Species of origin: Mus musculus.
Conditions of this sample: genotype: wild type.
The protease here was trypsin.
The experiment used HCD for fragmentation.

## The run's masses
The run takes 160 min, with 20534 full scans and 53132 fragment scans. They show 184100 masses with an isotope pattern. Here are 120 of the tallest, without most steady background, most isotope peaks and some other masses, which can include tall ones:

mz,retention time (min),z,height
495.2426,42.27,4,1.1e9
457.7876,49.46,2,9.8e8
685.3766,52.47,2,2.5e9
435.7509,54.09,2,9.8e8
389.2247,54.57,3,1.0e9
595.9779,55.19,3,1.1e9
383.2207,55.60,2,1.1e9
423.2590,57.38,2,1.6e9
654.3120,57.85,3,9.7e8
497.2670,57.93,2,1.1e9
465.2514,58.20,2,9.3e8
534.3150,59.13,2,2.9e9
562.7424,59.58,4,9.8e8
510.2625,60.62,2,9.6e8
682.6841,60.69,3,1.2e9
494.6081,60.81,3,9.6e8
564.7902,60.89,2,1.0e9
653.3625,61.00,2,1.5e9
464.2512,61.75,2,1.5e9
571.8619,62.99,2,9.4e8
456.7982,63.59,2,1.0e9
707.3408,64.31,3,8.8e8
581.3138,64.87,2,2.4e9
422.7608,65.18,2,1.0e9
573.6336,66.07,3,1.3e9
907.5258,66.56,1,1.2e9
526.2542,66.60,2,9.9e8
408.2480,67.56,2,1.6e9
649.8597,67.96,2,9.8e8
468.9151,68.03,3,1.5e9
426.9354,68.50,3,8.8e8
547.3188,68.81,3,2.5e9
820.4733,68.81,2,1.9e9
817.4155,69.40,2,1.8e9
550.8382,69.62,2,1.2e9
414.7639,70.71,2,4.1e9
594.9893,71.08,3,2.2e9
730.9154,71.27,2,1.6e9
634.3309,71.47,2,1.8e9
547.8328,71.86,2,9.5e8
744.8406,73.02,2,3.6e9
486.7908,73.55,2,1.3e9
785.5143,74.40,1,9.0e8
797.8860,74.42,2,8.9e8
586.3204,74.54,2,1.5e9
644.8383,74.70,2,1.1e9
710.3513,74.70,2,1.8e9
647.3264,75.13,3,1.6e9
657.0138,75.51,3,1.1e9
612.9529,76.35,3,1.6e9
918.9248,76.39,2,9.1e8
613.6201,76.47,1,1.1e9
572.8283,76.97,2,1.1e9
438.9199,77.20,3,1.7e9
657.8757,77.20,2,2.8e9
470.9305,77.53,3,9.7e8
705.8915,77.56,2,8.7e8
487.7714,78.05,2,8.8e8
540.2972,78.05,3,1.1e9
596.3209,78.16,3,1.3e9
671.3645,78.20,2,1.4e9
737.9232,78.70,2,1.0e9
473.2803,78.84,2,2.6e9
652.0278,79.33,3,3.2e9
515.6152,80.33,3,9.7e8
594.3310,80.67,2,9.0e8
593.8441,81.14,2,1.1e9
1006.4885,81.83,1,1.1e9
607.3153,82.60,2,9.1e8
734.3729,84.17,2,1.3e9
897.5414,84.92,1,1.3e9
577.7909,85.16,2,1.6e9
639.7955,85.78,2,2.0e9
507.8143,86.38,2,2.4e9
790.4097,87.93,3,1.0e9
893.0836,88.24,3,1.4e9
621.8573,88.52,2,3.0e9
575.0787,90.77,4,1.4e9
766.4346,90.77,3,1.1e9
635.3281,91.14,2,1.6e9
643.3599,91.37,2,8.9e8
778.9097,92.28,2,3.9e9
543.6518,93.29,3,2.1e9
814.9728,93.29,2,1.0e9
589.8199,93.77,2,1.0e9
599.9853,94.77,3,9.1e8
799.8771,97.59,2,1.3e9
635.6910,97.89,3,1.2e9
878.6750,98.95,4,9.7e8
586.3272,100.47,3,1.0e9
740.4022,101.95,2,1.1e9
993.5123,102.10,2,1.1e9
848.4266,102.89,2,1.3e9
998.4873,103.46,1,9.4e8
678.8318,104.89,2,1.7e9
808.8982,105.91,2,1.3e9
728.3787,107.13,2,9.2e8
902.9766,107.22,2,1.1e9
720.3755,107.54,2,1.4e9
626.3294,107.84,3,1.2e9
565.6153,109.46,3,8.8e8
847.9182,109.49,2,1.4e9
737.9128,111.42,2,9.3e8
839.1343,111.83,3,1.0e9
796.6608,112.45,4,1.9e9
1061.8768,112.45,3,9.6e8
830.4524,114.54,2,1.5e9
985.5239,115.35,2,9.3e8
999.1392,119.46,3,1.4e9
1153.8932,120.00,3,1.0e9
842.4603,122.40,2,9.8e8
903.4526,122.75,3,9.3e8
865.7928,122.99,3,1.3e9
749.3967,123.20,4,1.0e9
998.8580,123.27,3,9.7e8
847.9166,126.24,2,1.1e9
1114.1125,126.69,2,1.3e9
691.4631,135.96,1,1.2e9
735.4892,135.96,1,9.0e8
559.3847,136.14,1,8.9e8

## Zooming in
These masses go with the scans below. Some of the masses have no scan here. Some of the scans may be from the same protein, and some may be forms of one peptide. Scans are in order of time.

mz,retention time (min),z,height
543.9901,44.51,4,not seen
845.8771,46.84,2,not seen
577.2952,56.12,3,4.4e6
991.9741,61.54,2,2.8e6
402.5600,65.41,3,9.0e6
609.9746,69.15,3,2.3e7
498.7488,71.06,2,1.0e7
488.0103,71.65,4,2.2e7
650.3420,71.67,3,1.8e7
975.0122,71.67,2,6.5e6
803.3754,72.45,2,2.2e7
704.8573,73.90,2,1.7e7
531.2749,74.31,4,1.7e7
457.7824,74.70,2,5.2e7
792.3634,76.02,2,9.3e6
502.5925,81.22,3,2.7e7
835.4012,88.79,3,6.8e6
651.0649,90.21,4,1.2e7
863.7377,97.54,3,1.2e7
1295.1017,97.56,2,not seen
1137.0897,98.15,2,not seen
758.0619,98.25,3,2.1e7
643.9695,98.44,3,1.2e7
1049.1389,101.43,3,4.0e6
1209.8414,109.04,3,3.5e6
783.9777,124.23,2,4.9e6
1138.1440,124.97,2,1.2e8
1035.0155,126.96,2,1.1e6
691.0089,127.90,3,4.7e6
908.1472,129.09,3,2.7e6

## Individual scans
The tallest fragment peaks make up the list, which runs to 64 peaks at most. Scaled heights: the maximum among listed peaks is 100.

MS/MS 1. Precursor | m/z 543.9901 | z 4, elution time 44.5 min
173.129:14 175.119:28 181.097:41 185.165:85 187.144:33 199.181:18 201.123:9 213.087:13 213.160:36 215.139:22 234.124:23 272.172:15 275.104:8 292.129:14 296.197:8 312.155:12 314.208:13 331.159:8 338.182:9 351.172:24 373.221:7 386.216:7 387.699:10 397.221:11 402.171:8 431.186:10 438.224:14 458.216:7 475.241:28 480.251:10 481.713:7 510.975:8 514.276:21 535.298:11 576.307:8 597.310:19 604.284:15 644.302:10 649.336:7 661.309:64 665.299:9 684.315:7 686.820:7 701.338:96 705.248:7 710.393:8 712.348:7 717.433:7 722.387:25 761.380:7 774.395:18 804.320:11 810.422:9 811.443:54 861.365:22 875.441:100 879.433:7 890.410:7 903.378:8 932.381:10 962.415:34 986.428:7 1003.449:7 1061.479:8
Candidate sequences:
  YQQEDHPDVVTC[+57.0215]PEHYR, probability 99%
Source protein: Tripartite motif-containing protein 59 (Trim59, Q922Y2)
Annotation:
* 175.119 = y1
* 275.104 = b2-17
* 292.129 = b2
* 312.155 = PDV internal
* 338.182 = y2
* 351.172 = y5^2+
* 431.186 = y6^2+
* 458.216 = y11^3+
* 475.241 = y3
* 481.713 = y7^2+
* 604.284 = y4
* 684.315 = y5-17
* 686.820 = y11^2+
* 701.338 = y5
* 861.365 = y6
* 962.415 = y7
* 1061.479 = y8

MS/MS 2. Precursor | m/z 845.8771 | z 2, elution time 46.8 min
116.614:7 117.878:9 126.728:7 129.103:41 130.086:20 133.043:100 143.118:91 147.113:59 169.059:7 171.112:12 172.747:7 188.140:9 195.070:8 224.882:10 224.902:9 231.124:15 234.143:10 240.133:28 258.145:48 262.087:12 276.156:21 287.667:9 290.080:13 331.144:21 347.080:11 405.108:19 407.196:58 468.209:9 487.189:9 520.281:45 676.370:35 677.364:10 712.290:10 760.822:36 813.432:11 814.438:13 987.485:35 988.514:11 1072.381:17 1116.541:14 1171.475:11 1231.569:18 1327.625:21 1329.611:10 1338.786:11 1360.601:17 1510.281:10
Candidate sequences:
  GIC[+57.0215]EDESSHGVIMEK, probability 99%
Source protein: Paternally-expressed gene 3 protein (Peg3, Q3URU2)
Annotation:
* 129.103 = y1-18
* 130.086 = y1-17
* 133.043 = imm. C(cam)
* 143.118 = a2
* 147.113 = y1
* 171.112 = b2
* 258.145 = y2-18
* 262.087 = C[+57.0215]E-28 internal
* 276.156 = y2
* 290.080 = C[+57.0215]E internal
* 331.144 = b3
* 405.108 = C[+57.0215]ED internal
* 407.196 = y3
* 520.281 = y4
* 676.370 = y6
* 760.822 = y13^2+
* 813.432 = y7
* 987.485 = y9
* 1116.541 = y10
* 1171.475 = b11
* 1231.569 = y11
* 1360.601 = y12

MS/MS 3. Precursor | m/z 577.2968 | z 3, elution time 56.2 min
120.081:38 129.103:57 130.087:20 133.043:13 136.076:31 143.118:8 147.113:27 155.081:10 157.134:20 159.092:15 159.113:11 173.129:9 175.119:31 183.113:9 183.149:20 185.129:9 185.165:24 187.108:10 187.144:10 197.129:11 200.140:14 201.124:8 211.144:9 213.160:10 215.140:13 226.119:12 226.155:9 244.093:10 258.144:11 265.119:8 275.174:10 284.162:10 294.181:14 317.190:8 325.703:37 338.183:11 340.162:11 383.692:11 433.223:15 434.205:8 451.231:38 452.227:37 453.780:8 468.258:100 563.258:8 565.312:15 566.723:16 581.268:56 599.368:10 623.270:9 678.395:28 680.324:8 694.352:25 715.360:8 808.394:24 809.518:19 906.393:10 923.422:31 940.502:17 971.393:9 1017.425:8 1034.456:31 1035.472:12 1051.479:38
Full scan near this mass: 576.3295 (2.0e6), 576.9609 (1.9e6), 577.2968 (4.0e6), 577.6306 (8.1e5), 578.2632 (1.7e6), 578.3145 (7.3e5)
Candidate sequences:
  KPQNPIQDNLENYR at M+1, probability 99%
Source protein: Paternally-expressed gene 3 protein (Peg3, Q3URU2)
Annotation:
* 136.076 = imm. Y
* 175.119 = y1
* 183.149 = PI-28 internal
* 211.144 = PI internal
* 226.119 = b4-17^2+
* 226.155 = b2
* 244.093 = QD internal
* 338.183 = y2
* 340.162 = PQN internal
* 451.231 = b4-17
* 452.227 = y3
* 468.258 = b4
* 563.258 = y4-18
* 565.312 = b5
* 581.268 = y4
* 678.395 = b6
* 694.352 = y5
* 808.394 = y6
* 906.393 = y7-17
* 923.422 = y7
* 1034.456 = y8-17
* 1051.479 = y8

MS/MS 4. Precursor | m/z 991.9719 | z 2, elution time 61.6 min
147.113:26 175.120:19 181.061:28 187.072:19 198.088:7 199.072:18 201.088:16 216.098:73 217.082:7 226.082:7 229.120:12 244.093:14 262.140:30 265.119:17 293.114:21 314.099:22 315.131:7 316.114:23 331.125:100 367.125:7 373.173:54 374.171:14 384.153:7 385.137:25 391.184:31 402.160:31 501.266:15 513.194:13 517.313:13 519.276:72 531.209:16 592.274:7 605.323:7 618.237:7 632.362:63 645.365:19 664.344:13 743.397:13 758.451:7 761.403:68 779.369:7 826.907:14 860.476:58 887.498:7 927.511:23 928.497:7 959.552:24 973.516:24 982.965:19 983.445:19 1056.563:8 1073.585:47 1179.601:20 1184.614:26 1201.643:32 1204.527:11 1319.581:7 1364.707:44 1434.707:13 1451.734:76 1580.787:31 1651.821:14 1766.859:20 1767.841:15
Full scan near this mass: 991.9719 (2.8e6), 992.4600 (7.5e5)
Candidate sequences:
  SQDAESYQNVVELKEDK at M+1, probability 99%
Source protein: Paternally-expressed gene 3 protein (Peg3, Q3URU2)
Annotation:
* 147.113 = y1
* 187.072 = DA internal
* 198.088 = b2-18
* 199.072 = b2-17
* 201.088 = AE internal
* 216.098 = b2
* 217.082 = ES internal
* 229.120 = VE internal
* 244.093 = QD internal
* 262.140 = y2
* 314.099 = b3-17
* 315.131 = QDA internal
* 316.114 = DAE internal
* 331.125 = b3
* 373.173 = y3-18
* 384.153 = b4-18
* 385.137 = b4-17
* 391.184 = y3
* 402.160 = b4
* 501.266 = y4-18
* 513.194 = b5-18
* 519.276 = y4
* 531.209 = b5
* 618.237 = b6
* 632.362 = y5
* 743.397 = y6-18
* 761.403 = y6
* 860.476 = y7
* 959.552 = y8
* 982.965 = p-17^2+
* 1056.563 = y9-17
* 1073.585 = y9
* 1184.614 = y10-17
* 1201.643 = y10
* 1204.527 = b11-17
* 1364.707 = y11
* 1434.707 = y12-17
* 1451.734 = y12
* 1580.787 = y13
* 1651.821 = y14
* 1766.859 = y15

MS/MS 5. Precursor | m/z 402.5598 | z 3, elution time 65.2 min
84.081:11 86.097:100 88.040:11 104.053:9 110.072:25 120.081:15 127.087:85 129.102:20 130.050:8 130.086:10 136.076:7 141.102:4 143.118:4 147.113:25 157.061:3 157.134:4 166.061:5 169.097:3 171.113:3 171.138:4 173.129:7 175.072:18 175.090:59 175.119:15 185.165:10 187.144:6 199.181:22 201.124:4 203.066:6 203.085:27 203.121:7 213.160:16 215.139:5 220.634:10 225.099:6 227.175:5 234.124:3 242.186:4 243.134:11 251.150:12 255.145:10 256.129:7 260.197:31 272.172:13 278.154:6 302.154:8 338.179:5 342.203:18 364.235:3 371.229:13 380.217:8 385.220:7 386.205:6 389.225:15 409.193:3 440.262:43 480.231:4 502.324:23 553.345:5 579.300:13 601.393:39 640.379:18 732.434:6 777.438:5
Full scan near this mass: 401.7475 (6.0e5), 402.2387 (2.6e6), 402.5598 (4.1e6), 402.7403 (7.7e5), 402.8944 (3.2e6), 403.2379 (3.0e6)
Candidate sequences:
  DSIIHSLPAPR, probability 99%
Source protein: Paternally-expressed gene 3 protein (Peg3, Q3URU2)
Annotation:
* 86.097 = imm. L/I
* 88.040 = a1
* 110.072 = imm. H
* 175.072 = a2
* 175.119 = y1
* 203.066 = b2
* 220.634 = y4^2+
* 255.145 = y2-17
* 272.172 = y2
* 364.235 = IIH internal
* 380.217 = y7-18^2+
* 389.225 = y7^2+
* 440.262 = y4
* 553.345 = y5
* 640.379 = y6
* 777.438 = y7

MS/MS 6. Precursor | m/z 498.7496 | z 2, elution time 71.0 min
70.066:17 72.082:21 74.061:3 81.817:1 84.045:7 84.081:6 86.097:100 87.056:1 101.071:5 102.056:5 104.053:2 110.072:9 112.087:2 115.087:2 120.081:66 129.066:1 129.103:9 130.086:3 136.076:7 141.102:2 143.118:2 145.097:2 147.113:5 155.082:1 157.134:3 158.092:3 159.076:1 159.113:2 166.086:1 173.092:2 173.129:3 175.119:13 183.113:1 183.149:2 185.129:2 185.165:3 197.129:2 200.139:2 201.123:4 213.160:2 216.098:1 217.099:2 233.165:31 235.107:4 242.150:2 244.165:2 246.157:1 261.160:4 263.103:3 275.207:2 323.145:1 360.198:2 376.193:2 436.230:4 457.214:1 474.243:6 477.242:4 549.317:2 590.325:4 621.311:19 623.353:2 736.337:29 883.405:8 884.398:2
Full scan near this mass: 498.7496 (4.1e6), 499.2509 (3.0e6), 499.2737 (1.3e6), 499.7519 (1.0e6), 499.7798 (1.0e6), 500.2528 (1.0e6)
Candidate sequences:
  LFDFNNAR, probability 99%
Source protein: Paternally-expressed gene 3 protein (Peg3, Q3URU2)
Annotation:
* 86.097 = imm. L/I
* 87.056 = imm. N
* 112.087 = imm. R-17
* 120.081 = imm. F
* 158.092 = y1-17
* 175.119 = y1
* 233.165 = a2
* 235.107 = FD-28 internal
* 246.157 = y2
* 261.160 = b2
* 263.103 = FD internal
* 360.198 = y3
* 457.214 = y4-17
* 474.243 = y4
* 621.311 = y5
* 736.337 = y6
* 883.405 = y7

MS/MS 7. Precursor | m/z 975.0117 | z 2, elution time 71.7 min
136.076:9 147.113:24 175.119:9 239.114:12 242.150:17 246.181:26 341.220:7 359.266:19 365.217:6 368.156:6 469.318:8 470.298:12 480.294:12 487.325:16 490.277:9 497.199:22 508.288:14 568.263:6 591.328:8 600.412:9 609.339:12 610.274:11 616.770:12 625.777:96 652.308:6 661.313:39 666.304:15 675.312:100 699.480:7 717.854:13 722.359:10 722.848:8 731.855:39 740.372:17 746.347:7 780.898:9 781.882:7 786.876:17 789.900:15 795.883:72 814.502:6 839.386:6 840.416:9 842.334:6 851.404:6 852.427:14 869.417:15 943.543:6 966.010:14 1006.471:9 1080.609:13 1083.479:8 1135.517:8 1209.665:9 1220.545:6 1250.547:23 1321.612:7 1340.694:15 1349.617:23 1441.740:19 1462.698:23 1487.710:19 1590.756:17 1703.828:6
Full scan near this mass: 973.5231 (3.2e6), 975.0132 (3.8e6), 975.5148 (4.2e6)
Candidate sequences:
  VGLTHTMEHEDVIQIVK, probability 99%
Source protein: Developmentally-regulated GTP-binding protein 2 (Drg2, Q9QXB9)
Annotation:
* 147.113 = y1
* 239.114 = TH internal
* 242.150 = IQ internal
* 246.181 = y2
* 341.220 = VIQ internal
* 359.266 = y3
* 470.298 = y4-17
* 480.294 = a5
* 487.325 = y4
* 490.277 = b5-18
* 508.288 = b5
* 568.263 = b10^2+
* 591.328 = b6-18
* 600.412 = y5
* 609.339 = b6
* 616.770 = b11-18^2+
* 625.777 = b11^2+
* 666.304 = b12-18^2+
* 675.312 = b12^2+
* 699.480 = y6
* 722.359 = b7-18
* 722.848 = b13-18^2+
* 731.855 = b13^2+
* 740.372 = b7
* 780.898 = y13-18^2+
* 786.876 = b14-18^2+
* 789.900 = y13^2+
* 795.883 = b14^2+
* 814.502 = y7
* 840.416 = y14^2+
* 851.404 = b8-18
* 852.427 = b15^2+
* 869.417 = b8
* 943.543 = y8
* 966.010 = p-18^2+
* 1006.471 = b9
* 1080.609 = y9
* 1135.517 = b10
* 1209.665 = y10
* 1250.547 = b11
* 1340.694 = y11
* 1349.617 = b12
* 1441.740 = y12
* 1462.698 = b13
* 1590.756 = b14
* 1703.828 = b15

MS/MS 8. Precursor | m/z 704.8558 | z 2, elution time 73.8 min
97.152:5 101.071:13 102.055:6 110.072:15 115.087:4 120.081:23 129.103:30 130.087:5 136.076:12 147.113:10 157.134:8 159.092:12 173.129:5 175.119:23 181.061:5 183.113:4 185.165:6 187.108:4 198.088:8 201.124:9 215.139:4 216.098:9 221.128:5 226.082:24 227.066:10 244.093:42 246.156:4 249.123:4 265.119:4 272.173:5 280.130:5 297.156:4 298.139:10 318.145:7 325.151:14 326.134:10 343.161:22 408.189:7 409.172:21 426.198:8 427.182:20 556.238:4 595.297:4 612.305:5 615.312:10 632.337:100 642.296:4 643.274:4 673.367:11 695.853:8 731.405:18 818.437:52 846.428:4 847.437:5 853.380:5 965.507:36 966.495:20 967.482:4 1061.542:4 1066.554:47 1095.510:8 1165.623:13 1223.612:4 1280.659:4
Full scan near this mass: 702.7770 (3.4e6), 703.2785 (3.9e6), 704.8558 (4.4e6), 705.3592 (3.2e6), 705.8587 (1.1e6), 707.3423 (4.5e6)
Candidate sequences:
  QDVTFSVPSSSVR, probability 99%
Source protein: Paternally-expressed gene 3 protein (Peg3, Q3URU2)
Annotation:
* 101.071 = a1
* 120.081 = imm. F
* 173.129 = VT-28 internal
* 175.119 = y1
* 183.113 = VT-18 internal
* 187.108 = SV internal
* 201.124 = VT internal
* 216.098 = a2
* 221.128 = TF-28 internal
* 226.082 = b2-18
* 227.066 = b2-17
* 244.093 = b2
* 249.123 = TF internal
* 325.151 = b3-18
* 326.134 = b3-17
* 343.161 = b3
* 426.198 = b4-18
* 427.182 = b4-17
* 615.312 = y6-17
* 632.337 = y6
* 695.853 = p-18^2+
* 731.405 = y7
* 818.437 = y8
* 965.507 = y9
* 1066.554 = y10
* 1165.623 = y11
* 1280.659 = y12

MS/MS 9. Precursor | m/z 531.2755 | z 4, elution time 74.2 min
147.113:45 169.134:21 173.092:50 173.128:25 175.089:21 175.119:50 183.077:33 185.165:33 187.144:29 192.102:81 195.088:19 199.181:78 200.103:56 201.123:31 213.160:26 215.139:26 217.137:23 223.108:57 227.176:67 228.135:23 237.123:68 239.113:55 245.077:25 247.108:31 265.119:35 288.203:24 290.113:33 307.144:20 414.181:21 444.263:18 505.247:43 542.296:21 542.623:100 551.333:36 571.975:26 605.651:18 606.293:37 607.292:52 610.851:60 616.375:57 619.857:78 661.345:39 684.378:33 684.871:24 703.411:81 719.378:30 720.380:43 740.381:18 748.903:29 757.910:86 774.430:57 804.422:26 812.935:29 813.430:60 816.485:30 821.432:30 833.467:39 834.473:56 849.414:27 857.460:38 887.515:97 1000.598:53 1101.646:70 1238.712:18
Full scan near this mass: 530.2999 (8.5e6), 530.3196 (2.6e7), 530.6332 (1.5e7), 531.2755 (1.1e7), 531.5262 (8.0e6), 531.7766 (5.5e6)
Candidate sequences:
  GSYTAQFEHTILLRPTC[+57.0215]K, probability 99%
Source protein: Methionine aminopeptidase 2 (Metap2, O08663)
Annotation:
* 147.113 = y1
* 290.113 = b3-18
* 307.144 = y2
* 414.181 = FEH internal
* 444.263 = y7^2+
* 505.247 = y4
* 571.975 = y14^3+
* 610.851 = y10-18^2+
* 619.857 = y10^2+
* 661.345 = y5
* 684.378 = y11^2+
* 748.903 = y12-18^2+
* 757.910 = y12^2+
* 774.430 = y6
* 812.935 = y13-18^2+
* 813.430 = y13-17^2+
* 857.460 = y14^2+
* 887.515 = y7
* 1000.598 = y8
* 1101.646 = y9
* 1238.712 = y10

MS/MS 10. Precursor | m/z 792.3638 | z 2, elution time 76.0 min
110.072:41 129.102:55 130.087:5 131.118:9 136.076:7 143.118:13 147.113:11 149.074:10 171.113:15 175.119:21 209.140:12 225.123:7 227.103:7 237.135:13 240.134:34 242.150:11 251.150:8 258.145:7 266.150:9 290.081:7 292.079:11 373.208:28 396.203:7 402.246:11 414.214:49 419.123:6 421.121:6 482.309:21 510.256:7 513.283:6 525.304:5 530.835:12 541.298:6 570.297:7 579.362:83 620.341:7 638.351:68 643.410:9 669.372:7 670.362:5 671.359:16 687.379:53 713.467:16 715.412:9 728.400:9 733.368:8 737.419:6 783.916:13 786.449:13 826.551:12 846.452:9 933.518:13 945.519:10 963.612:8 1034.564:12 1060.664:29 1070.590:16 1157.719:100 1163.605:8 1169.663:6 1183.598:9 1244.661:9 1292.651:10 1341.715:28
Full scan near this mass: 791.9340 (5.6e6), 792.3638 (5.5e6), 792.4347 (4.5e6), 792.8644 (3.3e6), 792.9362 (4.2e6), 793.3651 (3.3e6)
Candidate sequences:
  MC[+57.0215]EETFVPSQSLR, probability 90%
Source protein: Paternally-expressed gene 3 protein (Peg3, Q3URU2)
Annotation:
* 175.119 = y1
* 292.079 = b2
* 421.121 = b3
* 669.372 = y6-18
* 687.379 = y6
* 786.449 = y7
* 933.518 = y8
* 1034.564 = y9
* 1163.605 = y10
* 1292.651 = y11

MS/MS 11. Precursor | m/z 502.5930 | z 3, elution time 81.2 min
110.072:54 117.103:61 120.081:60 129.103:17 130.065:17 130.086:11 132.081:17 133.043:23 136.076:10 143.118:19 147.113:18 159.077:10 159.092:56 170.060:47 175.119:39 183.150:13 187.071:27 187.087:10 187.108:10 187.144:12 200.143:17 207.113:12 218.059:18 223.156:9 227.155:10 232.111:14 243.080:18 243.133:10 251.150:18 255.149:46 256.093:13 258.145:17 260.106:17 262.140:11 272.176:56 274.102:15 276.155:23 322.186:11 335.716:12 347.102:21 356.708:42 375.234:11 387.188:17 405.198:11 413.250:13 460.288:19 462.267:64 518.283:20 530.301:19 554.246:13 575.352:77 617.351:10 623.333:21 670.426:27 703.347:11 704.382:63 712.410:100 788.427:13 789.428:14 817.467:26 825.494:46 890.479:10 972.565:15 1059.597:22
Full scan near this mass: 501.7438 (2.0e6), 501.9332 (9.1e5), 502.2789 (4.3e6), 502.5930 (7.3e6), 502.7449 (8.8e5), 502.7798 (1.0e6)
Candidate sequences:
  VC[+57.0215]GESFLHLSSLR at M+1, probability 99%
Source protein: Paternally-expressed gene 3 protein (Peg3, Q3URU2)
Annotation:
* 110.072 = imm. H
* 120.081 = imm. F
* 133.043 = imm. C(cam)
* 175.119 = y1
* 232.111 = a2
* 256.093 = GES-18 internal
* 260.106 = b2
* 274.102 = GES internal
* 347.102 = C[+57.0215]GE internal
* 356.708 = y6^2+
* 375.234 = y3
* 413.250 = y7^2+
* 462.267 = y4
* 530.301 = y9^2+
* 575.352 = y5
* 623.333 = y11^2+
* 703.347 = y12^2+
* 712.410 = y6
* 825.494 = y7
* 972.565 = y8
* 1059.597 = y9

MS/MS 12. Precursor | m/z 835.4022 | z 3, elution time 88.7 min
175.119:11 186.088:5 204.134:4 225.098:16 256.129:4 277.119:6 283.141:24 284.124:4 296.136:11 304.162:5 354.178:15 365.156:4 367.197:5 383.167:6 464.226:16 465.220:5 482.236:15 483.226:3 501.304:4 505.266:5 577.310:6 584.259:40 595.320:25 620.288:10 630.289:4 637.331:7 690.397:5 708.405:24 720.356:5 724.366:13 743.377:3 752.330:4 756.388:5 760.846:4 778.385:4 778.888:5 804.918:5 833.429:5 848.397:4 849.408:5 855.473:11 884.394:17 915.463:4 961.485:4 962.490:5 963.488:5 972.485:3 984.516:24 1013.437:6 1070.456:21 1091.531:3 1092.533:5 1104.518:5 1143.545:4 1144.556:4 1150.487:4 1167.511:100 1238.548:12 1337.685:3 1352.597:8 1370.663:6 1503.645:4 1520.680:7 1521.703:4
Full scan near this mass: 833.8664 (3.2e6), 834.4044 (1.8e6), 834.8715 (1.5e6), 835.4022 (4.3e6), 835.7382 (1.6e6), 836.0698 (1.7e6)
Candidate sequences:
  SHASVIIFEPANAPGEC[+57.0215]SGYIER, probability 99%
Source protein: Paternally-expressed gene 3 protein (Peg3, Q3URU2)
Annotation:
* 175.119 = y1
* 186.088 = AN internal
* 225.098 = b2
* 277.119 = FE internal
* 283.141 = PAN internal
* 284.124 = PGE internal
* 296.136 = b3
* 304.162 = y2
* 354.178 = PANA internal
* 365.156 = b4-18
* 383.167 = b4
* 464.226 = b5-18
* 482.236 = b5
* 577.310 = b6-18
* 584.259 = y10^2+
* 595.320 = b6
* 637.331 = y5
* 690.397 = b7-18
* 708.405 = b7
* 724.366 = y6
* 752.330 = y14-17^2+
* 760.846 = y14^2+
* 855.473 = b8
* 884.394 = y7
* 984.516 = b9
* 1013.437 = y8
* 1070.456 = y9
* 1150.487 = y10-17
* 1167.511 = y10
* 1238.548 = y11
* 1337.685 = b13
* 1352.597 = y12
* 1503.645 = y14-17
* 1520.680 = y14

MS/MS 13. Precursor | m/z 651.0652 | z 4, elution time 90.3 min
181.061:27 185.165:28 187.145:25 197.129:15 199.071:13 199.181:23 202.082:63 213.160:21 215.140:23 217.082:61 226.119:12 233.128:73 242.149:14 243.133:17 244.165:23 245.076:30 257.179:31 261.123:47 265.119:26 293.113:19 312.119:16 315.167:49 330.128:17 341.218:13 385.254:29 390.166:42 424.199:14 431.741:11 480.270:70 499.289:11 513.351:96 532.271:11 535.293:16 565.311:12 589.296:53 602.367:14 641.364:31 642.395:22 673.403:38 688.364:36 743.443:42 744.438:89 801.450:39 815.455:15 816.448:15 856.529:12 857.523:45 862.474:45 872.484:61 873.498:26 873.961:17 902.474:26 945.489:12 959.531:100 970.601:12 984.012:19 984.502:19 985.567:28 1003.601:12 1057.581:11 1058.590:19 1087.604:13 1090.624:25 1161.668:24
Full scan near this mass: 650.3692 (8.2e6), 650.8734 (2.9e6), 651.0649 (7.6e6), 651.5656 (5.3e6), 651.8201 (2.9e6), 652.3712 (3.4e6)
Candidate sequences:
  DEPYEYGPSYTHASFLTEPLRK at M+1, probability 99%
Source protein: Paternally-expressed gene 3 protein (Peg3, Q3URU2)
Annotation:
* 217.082 = a2
* 245.076 = b2
* 257.179 = y4^2+
* 390.166 = EPY internal
* 513.351 = y4
* 642.395 = y5
* 743.443 = y6
* 856.529 = y7
* 873.961 = y15^2+
* 902.474 = y16^2+
* 984.012 = y17^2+
* 985.567 = y8-18
* 1003.601 = y8
* 1090.624 = y9
* 1161.668 = y10

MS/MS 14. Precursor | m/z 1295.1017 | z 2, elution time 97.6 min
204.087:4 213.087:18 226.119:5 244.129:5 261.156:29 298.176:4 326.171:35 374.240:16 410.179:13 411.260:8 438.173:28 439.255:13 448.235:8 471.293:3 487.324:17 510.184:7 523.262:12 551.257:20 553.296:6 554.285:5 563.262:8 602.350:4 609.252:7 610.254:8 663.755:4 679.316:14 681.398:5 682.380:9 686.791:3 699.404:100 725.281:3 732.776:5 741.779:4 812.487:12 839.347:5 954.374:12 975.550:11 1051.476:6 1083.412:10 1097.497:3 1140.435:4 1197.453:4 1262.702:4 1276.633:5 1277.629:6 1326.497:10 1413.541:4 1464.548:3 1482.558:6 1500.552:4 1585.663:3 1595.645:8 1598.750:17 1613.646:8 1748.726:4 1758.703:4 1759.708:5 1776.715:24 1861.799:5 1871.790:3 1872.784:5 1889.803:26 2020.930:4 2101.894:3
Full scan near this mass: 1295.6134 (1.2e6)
Candidate sequences:
  ANDHIQC[+57.0215]DEGGESSIYIPDIINK at M+1, probability 99%
Source protein: Paternally-expressed gene 3 protein (Peg3, Q3URU2)
Annotation:
* 213.087 = PD internal
* 244.129 = y2-17
* 261.156 = y2
* 326.171 = IPD internal
* 374.240 = y3
* 410.179 = a4
* 438.173 = b4
* 439.255 = IPDI internal
* 487.324 = y4
* 523.262 = a5
* 551.257 = b5
* 553.296 = PDIIN internal
* 602.350 = y5
* 663.755 = b12^2+
* 679.316 = b6
* 681.398 = y6-18
* 682.380 = y6-17
* 699.404 = y6
* 741.779 = b14-18^2+
* 812.487 = y7
* 839.347 = b7
* 954.374 = b8
* 975.550 = y8
* 1083.412 = b9
* 1140.435 = b10
* 1197.453 = b11
* 1262.702 = y11
* 1326.497 = b12
* 1413.541 = b13
* 1482.558 = b14-18
* 1585.663 = a15
* 1595.645 = b15-18
* 1613.646 = b15
* 1748.726 = a16
* 1758.703 = b16-18
* 1759.708 = b16-18 isotope
* 1776.715 = b16
* 1861.799 = a17
* 1871.790 = b17-18
* 1872.784 = b17-17
* 1889.803 = b17
* 2020.930 = y18-17
* 2101.894 = b19

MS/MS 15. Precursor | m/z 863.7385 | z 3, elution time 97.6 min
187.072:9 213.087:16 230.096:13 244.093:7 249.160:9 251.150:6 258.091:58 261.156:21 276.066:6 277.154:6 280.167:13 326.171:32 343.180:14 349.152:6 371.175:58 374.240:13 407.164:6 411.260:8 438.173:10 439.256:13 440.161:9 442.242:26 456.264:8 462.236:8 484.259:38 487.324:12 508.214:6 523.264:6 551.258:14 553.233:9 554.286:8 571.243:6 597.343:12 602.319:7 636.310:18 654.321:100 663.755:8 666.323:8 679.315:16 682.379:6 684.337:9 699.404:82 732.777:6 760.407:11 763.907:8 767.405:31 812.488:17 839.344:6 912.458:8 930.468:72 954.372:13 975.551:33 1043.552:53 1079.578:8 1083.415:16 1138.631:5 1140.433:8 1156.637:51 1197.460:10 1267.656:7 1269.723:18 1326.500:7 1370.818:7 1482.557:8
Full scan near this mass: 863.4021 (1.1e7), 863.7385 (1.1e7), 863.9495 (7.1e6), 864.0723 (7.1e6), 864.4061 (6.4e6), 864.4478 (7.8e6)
Candidate sequences:
  ANDHIQC[+57.0215]DEGGESSIYIPDIINK at M+1, probability 99%
Source protein: Paternally-expressed gene 3 protein (Peg3, Q3URU2)
Annotation:
* 244.093 = EGG internal
* 261.156 = y2
* 326.171 = IPD internal
* 374.240 = y3
* 438.173 = b4
* 439.256 = IPDI internal
* 487.324 = y4
* 523.264 = a5
* 551.258 = b5
* 663.755 = b12^2+
* 679.315 = b6
* 682.379 = y6-17
* 699.404 = y6
* 812.488 = y7
* 839.344 = b7
* 954.372 = b8
* 975.551 = y8
* 1083.415 = b9
* 1140.433 = b10
* 1197.460 = b11
* 1326.500 = b12
* 1482.557 = b14-18

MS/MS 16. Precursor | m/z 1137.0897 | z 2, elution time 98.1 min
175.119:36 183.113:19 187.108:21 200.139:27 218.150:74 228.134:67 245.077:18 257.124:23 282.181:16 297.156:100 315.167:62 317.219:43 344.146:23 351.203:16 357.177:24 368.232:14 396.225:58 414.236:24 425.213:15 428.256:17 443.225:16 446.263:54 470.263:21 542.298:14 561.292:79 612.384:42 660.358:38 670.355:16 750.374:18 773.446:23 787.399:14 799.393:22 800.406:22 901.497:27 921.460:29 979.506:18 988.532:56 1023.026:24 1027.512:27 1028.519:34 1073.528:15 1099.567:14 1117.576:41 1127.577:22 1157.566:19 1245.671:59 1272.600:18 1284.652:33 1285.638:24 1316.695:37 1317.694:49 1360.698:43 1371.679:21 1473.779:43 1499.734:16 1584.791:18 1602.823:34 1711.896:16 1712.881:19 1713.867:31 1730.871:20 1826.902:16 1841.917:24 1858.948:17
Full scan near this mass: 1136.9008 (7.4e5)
Candidate sequences:
  GAVSVQQELDKESGALVDEVAK at M+1, probability 99%
Source protein: a variant or close relative of Methionine aminopeptidase 2 (Metap2, O08663)
Annotation:
* 187.108 = VS internal
* 200.139 = a3
* 218.150 = y2
* 228.134 = b3
* 245.077 = DE internal
* 257.124 = QQ internal
* 297.156 = b4-18
* 315.167 = b4
* 317.219 = y3
* 344.146 = VDE internal
* 396.225 = b5-18
* 414.236 = b5
* 428.256 = y4-18
* 443.225 = SVQQ internal
* 446.263 = y4
* 542.298 = b6
* 561.292 = y5
* 660.358 = y6
* 670.355 = b7
* 750.374 = b15^2+
* 773.446 = y7
* 799.393 = b8
* 901.497 = y9
* 921.460 = y17-17^2+
* 979.506 = y18^2+
* 988.532 = y10
* 1023.026 = y19^2+
* 1027.512 = b10
* 1028.519 = b10 isotope
* 1099.567 = y11-18
* 1117.576 = y11
* 1127.577 = p-18^2+
* 1245.671 = y12
* 1284.652 = b12
* 1360.698 = y13
* 1371.679 = b13
* 1473.779 = y14
* 1499.734 = b15
* 1584.791 = y15-18
* 1602.823 = y15
* 1711.896 = b17
* 1712.881 = y16-18
* 1713.867 = y16-17
* 1730.871 = y16
* 1826.902 = b18
* 1841.917 = y17-17
* 1858.948 = y17

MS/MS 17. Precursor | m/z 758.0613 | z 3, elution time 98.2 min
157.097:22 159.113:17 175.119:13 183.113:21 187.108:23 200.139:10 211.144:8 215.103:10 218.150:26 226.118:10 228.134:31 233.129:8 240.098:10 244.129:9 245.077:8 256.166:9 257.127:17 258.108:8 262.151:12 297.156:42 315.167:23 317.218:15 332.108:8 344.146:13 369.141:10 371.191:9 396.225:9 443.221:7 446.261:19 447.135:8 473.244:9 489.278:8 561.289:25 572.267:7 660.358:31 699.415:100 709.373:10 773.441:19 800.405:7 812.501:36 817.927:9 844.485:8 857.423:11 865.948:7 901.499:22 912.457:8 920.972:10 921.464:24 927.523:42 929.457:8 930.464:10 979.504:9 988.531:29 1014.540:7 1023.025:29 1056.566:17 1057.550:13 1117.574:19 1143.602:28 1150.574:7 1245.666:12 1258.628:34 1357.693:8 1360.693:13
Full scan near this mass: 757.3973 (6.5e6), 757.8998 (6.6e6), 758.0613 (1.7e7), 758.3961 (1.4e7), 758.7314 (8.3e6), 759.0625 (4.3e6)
Candidate sequences:
  GAVSVQQELDKESGALVDEVAK, probability 99%
Source protein: a variant or close relative of Methionine aminopeptidase 2 (Metap2, O08663)
Annotation:
* 159.113 = y3^2+
* 187.108 = VS internal
* 200.139 = a3
* 215.103 = VD internal
* 218.150 = y2
* 228.134 = b3
* 240.098 = QE-18 internal
* 244.129 = DK internal
* 245.077 = DE internal
* 257.127 = QQ internal
* 258.108 = QE internal
* 297.156 = b4-18
* 315.167 = b4
* 317.218 = y3
* 344.146 = VDE internal
* 371.191 = QEL internal
* 396.225 = b5-18
* 446.261 = y4
* 561.289 = y5
* 660.358 = y6
* 773.441 = y7
* 844.485 = y8
* 857.423 = y16-17^2+
* 865.948 = y16^2+
* 901.499 = y9
* 920.972 = y17-18^2+
* 921.464 = y17-17^2+
* 979.504 = y18^2+
* 988.531 = y10
* 1023.025 = y19^2+
* 1117.574 = y11
* 1245.666 = y12
* 1360.693 = y13

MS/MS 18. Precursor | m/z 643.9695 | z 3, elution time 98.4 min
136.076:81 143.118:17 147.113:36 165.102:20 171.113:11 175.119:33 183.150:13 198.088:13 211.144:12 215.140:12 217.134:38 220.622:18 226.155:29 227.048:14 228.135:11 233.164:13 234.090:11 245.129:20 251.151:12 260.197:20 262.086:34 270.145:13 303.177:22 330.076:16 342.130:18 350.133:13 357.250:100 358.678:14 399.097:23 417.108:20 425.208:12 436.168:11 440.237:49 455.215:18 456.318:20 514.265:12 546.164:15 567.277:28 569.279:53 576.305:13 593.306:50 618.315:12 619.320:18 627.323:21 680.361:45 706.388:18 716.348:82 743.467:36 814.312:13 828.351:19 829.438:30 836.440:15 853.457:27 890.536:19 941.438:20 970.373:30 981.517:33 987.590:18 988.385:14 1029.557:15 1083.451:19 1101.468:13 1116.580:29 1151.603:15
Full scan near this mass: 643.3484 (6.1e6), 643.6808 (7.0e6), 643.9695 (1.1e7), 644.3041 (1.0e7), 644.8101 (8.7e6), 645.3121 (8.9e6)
Candidate sequences:
  C[+39.9949]GESFIHSSLLFEHQR, probability 70%
Source protein: Paternally-expressed gene 3 protein (Peg3, Q3URU2), if the peptide is right
Annotation:
* 175.119 = y1
* 220.622 = y3^2+
* 303.177 = y2
* 330.076 = b3
* 358.678 = y5^2+
* 399.097 = b4-18
* 417.108 = b4
* 440.237 = y3
* 546.164 = b5-18
* 569.279 = y4
* 618.315 = y10-18^2+
* 627.323 = y10^2+
* 716.348 = y5
* 814.312 = b7
* 829.438 = y6
* 970.373 = b9-18
* 988.385 = b9
* 1029.557 = y8
* 1083.451 = b10-18
* 1101.468 = b10
* 1116.580 = y9

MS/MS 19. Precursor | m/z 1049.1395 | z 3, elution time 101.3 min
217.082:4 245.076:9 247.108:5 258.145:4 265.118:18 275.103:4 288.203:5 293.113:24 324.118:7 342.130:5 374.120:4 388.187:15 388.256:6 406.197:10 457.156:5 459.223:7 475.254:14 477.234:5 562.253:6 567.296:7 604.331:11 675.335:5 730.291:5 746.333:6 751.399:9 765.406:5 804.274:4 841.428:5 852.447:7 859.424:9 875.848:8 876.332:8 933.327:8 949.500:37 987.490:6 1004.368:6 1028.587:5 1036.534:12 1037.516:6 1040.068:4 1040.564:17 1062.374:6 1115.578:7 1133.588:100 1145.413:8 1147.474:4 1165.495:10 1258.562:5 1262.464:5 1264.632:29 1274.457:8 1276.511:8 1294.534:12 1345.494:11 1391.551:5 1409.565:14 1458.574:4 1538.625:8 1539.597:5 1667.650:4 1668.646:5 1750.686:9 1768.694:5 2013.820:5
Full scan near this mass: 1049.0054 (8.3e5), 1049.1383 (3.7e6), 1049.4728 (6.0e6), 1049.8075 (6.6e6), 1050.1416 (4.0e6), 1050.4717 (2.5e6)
Candidate sequences:
  EYLAEC[+57.0215]RDQEDEETIMPSPTFSELQK, probability 99%
Source protein: Paternally-expressed gene 3 protein (Peg3, Q3URU2)
Annotation:
* 217.082 = SE internal
* 245.076 = ED internal
* 258.145 = y2-17
* 265.118 = a2
* 275.103 = b2-18
* 293.113 = b2
* 374.120 = EDE internal
* 388.187 = b3-18
* 388.256 = y3
* 406.197 = b3
* 459.223 = b4-18
* 475.254 = y8^2+
* 477.234 = b4
* 562.253 = PTFSE internal
* 567.296 = y10^2+
* 604.331 = y5
* 675.335 = PTFSEL internal
* 751.399 = y6
* 852.447 = y7
* 875.848 = b14-18^2+
* 876.332 = b14-17^2+
* 949.500 = y8
* 1036.534 = y9
* 1115.578 = y10-18
* 1133.588 = y10
* 1147.474 = b19^2+
* 1165.495 = b9
* 1264.632 = y11
* 1294.534 = b10
* 1391.551 = b11-18
* 1409.565 = b11
* 1667.650 = b13
* 1668.646 = b13 isotope
* 1750.686 = b14-18
* 1768.694 = b14

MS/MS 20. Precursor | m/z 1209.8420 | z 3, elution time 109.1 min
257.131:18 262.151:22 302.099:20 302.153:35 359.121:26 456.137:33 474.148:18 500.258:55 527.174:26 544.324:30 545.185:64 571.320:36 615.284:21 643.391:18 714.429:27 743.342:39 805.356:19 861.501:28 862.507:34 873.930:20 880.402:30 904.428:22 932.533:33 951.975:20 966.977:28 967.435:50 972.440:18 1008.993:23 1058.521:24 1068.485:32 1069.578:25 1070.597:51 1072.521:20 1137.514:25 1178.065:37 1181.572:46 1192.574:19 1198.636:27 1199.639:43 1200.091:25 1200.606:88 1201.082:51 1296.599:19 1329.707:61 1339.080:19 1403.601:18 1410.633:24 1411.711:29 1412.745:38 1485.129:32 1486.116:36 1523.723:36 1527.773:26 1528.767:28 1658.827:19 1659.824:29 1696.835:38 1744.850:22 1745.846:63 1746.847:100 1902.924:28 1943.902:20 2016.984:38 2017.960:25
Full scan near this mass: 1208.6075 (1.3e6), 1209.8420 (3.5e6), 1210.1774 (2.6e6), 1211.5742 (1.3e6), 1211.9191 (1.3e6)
Candidate sequences:
  DDAGDAIYEC[+57.0215]QDC[+57.0215]GLGFTDLNDLTSHQDTHSR at M+1, probability 99%
Source protein: Paternally-expressed gene 3 protein (Peg3, Q3URU2)
Annotation:
* 262.151 = y2
* 302.099 = b3
* 359.121 = b4
* 456.137 = b5-18
* 474.148 = b5
* 500.258 = y4
* 527.174 = b6-18
* 545.185 = b6
* 615.284 = y5
* 743.342 = y6
* 880.402 = y7
* 967.435 = y8
* 972.440 = y17^2+
* 1068.485 = y9
* 1137.514 = y20^2+
* 1181.572 = y10
* 1296.599 = y11
* 1339.080 = y23^2+
* 1403.601 = y24^2+
* 1410.633 = y12
* 1485.129 = y25^2+
* 1523.723 = y13
* 1943.902 = y17

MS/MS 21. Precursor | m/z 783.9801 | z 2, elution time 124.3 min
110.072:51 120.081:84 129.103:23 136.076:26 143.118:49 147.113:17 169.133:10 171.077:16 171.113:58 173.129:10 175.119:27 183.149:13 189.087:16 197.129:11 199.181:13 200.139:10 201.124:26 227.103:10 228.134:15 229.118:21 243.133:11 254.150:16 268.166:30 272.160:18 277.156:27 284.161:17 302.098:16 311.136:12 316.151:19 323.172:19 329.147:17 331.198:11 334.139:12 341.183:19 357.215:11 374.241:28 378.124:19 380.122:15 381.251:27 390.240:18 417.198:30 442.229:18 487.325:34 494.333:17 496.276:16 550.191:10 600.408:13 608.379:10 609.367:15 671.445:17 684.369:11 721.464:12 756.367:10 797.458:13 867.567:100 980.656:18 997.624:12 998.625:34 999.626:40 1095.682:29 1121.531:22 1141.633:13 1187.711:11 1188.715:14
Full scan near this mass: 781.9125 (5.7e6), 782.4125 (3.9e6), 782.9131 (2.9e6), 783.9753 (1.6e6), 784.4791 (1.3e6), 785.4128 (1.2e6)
Candidate sequences:
  AVTSLDLPVAIINLK, probability 99%
Source protein: S-adenosyl-L-methionine-dependent tRNA 4-demethylwyosine synthase TYW1 (Tyw1, Q8BJM7)
Annotation:
* 129.103 = y1-18
* 143.118 = a2
* 147.113 = y1
* 171.113 = b2
* 254.150 = b3-18
* 268.166 = PVA internal
* 272.160 = b3
* 316.151 = SLD internal
* 341.183 = b4-18
* 357.215 = y3-17
* 374.241 = y3
* 381.251 = LPVA internal
* 417.198 = TSLD internal
* 487.325 = y4
* 494.333 = PVAII internal
* 600.408 = y5
* 608.379 = PVAIIN internal
* 671.445 = y6
* 867.567 = y8
* 980.656 = y9
* 1095.682 = y10

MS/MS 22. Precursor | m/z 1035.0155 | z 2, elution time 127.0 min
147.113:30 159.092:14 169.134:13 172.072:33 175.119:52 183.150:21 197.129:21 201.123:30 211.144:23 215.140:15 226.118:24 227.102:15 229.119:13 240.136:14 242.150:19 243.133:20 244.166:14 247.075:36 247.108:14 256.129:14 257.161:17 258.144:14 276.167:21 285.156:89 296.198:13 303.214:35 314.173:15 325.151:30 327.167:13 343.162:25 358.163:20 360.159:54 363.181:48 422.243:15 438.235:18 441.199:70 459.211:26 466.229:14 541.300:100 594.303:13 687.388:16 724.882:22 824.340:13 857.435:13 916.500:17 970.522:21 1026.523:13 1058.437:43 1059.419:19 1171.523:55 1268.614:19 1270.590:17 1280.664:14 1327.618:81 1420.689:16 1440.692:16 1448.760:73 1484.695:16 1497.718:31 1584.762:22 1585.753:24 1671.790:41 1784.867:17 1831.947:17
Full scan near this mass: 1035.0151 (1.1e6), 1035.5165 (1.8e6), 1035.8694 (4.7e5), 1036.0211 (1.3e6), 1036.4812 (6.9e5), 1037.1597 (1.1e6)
Candidate sequences:
  NGLLSSGIGVISFMQSDMGR, probability 99%
Source protein: Transmembrane protein 160 (Tmem160, Q9D938)
Annotation:
* 172.072 = b2
* 175.119 = y1
* 240.136 = SGI-18 internal
* 257.161 = a3
* 258.144 = SGI internal
* 285.156 = b3
* 363.181 = y3
* 824.340 = y7
* 1058.437 = y9
* 1171.523 = y10
* 1270.590 = y11
* 1327.618 = y12
* 1440.692 = y13
* 1497.718 = y14
* 1584.762 = y15
* 1585.753 = y15 isotope
* 1671.790 = y16
* 1784.867 = y17

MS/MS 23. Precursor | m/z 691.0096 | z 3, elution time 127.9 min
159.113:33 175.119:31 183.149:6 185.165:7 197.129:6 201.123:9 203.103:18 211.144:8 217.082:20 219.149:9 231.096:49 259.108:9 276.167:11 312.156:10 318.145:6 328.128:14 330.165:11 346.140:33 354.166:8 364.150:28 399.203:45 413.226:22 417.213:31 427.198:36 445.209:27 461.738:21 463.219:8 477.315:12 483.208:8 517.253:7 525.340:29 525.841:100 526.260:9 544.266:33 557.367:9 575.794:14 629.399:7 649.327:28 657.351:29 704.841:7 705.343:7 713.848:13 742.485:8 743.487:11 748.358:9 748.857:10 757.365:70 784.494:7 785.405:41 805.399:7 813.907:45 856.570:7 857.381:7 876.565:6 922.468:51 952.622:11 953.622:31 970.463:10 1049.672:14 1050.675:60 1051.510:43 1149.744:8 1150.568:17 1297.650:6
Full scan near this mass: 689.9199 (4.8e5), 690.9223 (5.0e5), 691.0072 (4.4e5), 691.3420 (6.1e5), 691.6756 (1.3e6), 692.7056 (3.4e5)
Candidate sequences:
  [-17.0265]-QFSVISEFVEHQIMHTR, probability 99%
Source protein: Paternally-expressed gene 3 protein (Peg3, Q3URU2)
Annotation:
* 175.119 = y1
* 201.123 = IS internal
* 217.082 = SE internal
* 259.108 = b2
* 276.167 = y2
* 318.145 = a3
* 328.128 = b3-18
* 346.140 = b3
* 364.150 = SEF internal
* 413.226 = y3
* 417.213 = a4
* 427.198 = b4-18
* 445.209 = b4
* 461.738 = y7^2+
* 463.219 = SEFV internal
* 517.253 = y8-18^2+
* 526.260 = y8^2+
* 544.266 = y4
* 575.794 = y9^2+
* 649.327 = y10^2+
* 657.351 = y5
* 704.841 = y11-18^2+
* 705.343 = y11-18^2+ isotope
* 713.848 = y11^2+
* 748.358 = y12-18^2+
* 748.857 = y12-17^2+
* 757.365 = y12^2+
* 785.405 = y6
* 805.399 = y13-17^2+
* 813.907 = y13^2+
* 922.468 = y7
* 1051.510 = y8
* 1297.650 = y10
Looks chimeric with: TEVPPLLLILDR (2+, m/z 689.92): b2 231.096, b3 330.165, y5 629.399, y6 742.485, y8 952.622, y9 1049.672

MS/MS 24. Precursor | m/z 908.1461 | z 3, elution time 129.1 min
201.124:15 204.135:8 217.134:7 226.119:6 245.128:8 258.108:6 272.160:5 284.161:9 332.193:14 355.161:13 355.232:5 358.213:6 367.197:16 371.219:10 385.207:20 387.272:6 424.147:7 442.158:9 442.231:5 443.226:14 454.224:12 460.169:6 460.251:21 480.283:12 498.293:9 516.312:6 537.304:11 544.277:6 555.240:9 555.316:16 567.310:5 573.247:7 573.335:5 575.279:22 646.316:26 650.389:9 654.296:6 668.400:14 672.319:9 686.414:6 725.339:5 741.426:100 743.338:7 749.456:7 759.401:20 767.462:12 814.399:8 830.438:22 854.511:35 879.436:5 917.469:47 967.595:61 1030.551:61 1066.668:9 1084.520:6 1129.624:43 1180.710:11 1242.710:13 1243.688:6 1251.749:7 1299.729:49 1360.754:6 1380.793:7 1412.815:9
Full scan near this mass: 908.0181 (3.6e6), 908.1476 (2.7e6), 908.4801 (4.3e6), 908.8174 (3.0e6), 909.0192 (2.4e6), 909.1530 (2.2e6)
Candidate sequences:
  EGGSEIVAATAQEVEANVLIPQEVLR, probability 99%
Source protein: Paternally-expressed gene 3 protein (Peg3, Q3URU2)
Annotation:
* 355.161 = PQE internal
* 355.232 = IVAA internal
* 371.219 = y6^2+
* 387.272 = y3
* 442.158 = b5-18
* 460.169 = b5
* 516.312 = y4
* 555.240 = b6-18
* 573.247 = b6
* 672.319 = b7
* 725.339 = b8-18
* 741.426 = y6
* 814.399 = b9
* 854.511 = y7
* 967.595 = y8
* 1066.668 = y9
* 1180.710 = y10
* 1251.749 = y11
* 1380.793 = y12

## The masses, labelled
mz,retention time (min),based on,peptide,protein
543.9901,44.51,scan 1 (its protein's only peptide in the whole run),YQQEDHPDVVTC[+57.0215]PEHYR,Trim59 (rests on one peptide)
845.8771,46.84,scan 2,GIC[+57.0215]EDESSHGVIMEK,Peg3
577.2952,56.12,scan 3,KPQNPIQDNLENYR at M+1,Peg3
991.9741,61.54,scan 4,SQDAESYQNVVELKEDK at M+1,Peg3
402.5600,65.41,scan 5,DSIIHSLPAPR,Peg3
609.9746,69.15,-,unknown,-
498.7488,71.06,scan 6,LFDFNNAR,Peg3
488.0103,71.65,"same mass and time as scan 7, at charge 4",VGLTHTMEHEDVIQIVK,Drg2
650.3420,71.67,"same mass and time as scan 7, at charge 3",VGLTHTMEHEDVIQIVK,Drg2
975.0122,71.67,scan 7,VGLTHTMEHEDVIQIVK,Drg2
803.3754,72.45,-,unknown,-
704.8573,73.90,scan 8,QDVTFSVPSSSVR,Peg3
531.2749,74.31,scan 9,GSYTAQFEHTILLRPTC[+57.0215]K,Metap2
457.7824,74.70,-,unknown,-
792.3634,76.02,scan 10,MC[+57.0215]EETFVPSQSLR,Peg3
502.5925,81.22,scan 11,VC[+57.0215]GESFLHLSSLR at M+1,Peg3
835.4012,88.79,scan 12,SHASVIIFEPANAPGEC[+57.0215]SGYIER,Peg3
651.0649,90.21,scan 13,DEPYEYGPSYTHASFLTEPLRK at M+1,Peg3
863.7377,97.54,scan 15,ANDHIQC[+57.0215]DEGGESSIYIPDIINK at M+1,Peg3
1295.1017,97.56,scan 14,ANDHIQC[+57.0215]DEGGESSIYIPDIINK at M+1,Peg3
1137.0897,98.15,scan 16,GAVSVQQELDKESGALVDEVAK at M+1,a variant or close relative of Metap2
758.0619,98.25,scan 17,GAVSVQQELDKESGALVDEVAK,a variant or close relative of Metap2
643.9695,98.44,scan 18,C[+39.9949]GESFIHSSLLFEHQR (uncertain),"Peg3, if the peptide is right"
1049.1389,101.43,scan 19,EYLAEC[+57.0215]RDQEDEETIMPSPTFSELQK,Peg3
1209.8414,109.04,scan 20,DDAGDAIYEC[+57.0215]QDC[+57.0215]GLGFTDLNDLTSHQDTHSR at M+1,Peg3
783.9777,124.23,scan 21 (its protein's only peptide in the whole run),AVTSLDLPVAIINLK,Tyw1 (rests on one peptide)
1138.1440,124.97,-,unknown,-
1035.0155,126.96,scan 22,NGLLSSGIGVISFMQSDMGR,Tmem160
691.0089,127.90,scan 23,[-17.0265]-QFSVISEFVEHQIMHTR,Peg3
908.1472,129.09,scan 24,EGGSEIVAATAQEVEANVLIPQEVLR,Peg3

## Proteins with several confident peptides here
- Scans 2, 3, 4, 5, 6, 8, 10, 11, 12, 13, 14, 15, 19, 20, 23 and 24: 15 peptides of Paternally-expressed gene 3 protein (Peg3, Q3URU2). These scans cover residues 97-127, 179-193, 333-349, 403-428, 524-536, 554-566, 576-583, 718-728, 735-757, 798-810, 1084-1115, 1291-1312, 1343-1368 and 1509-1531 of its 1571 residues. Scan 18 may belong here too.
- Scans 9, 16 and 17: 2 peptides of Methionine aminopeptidase 2 (Metap2, O08663) or of its close relatives.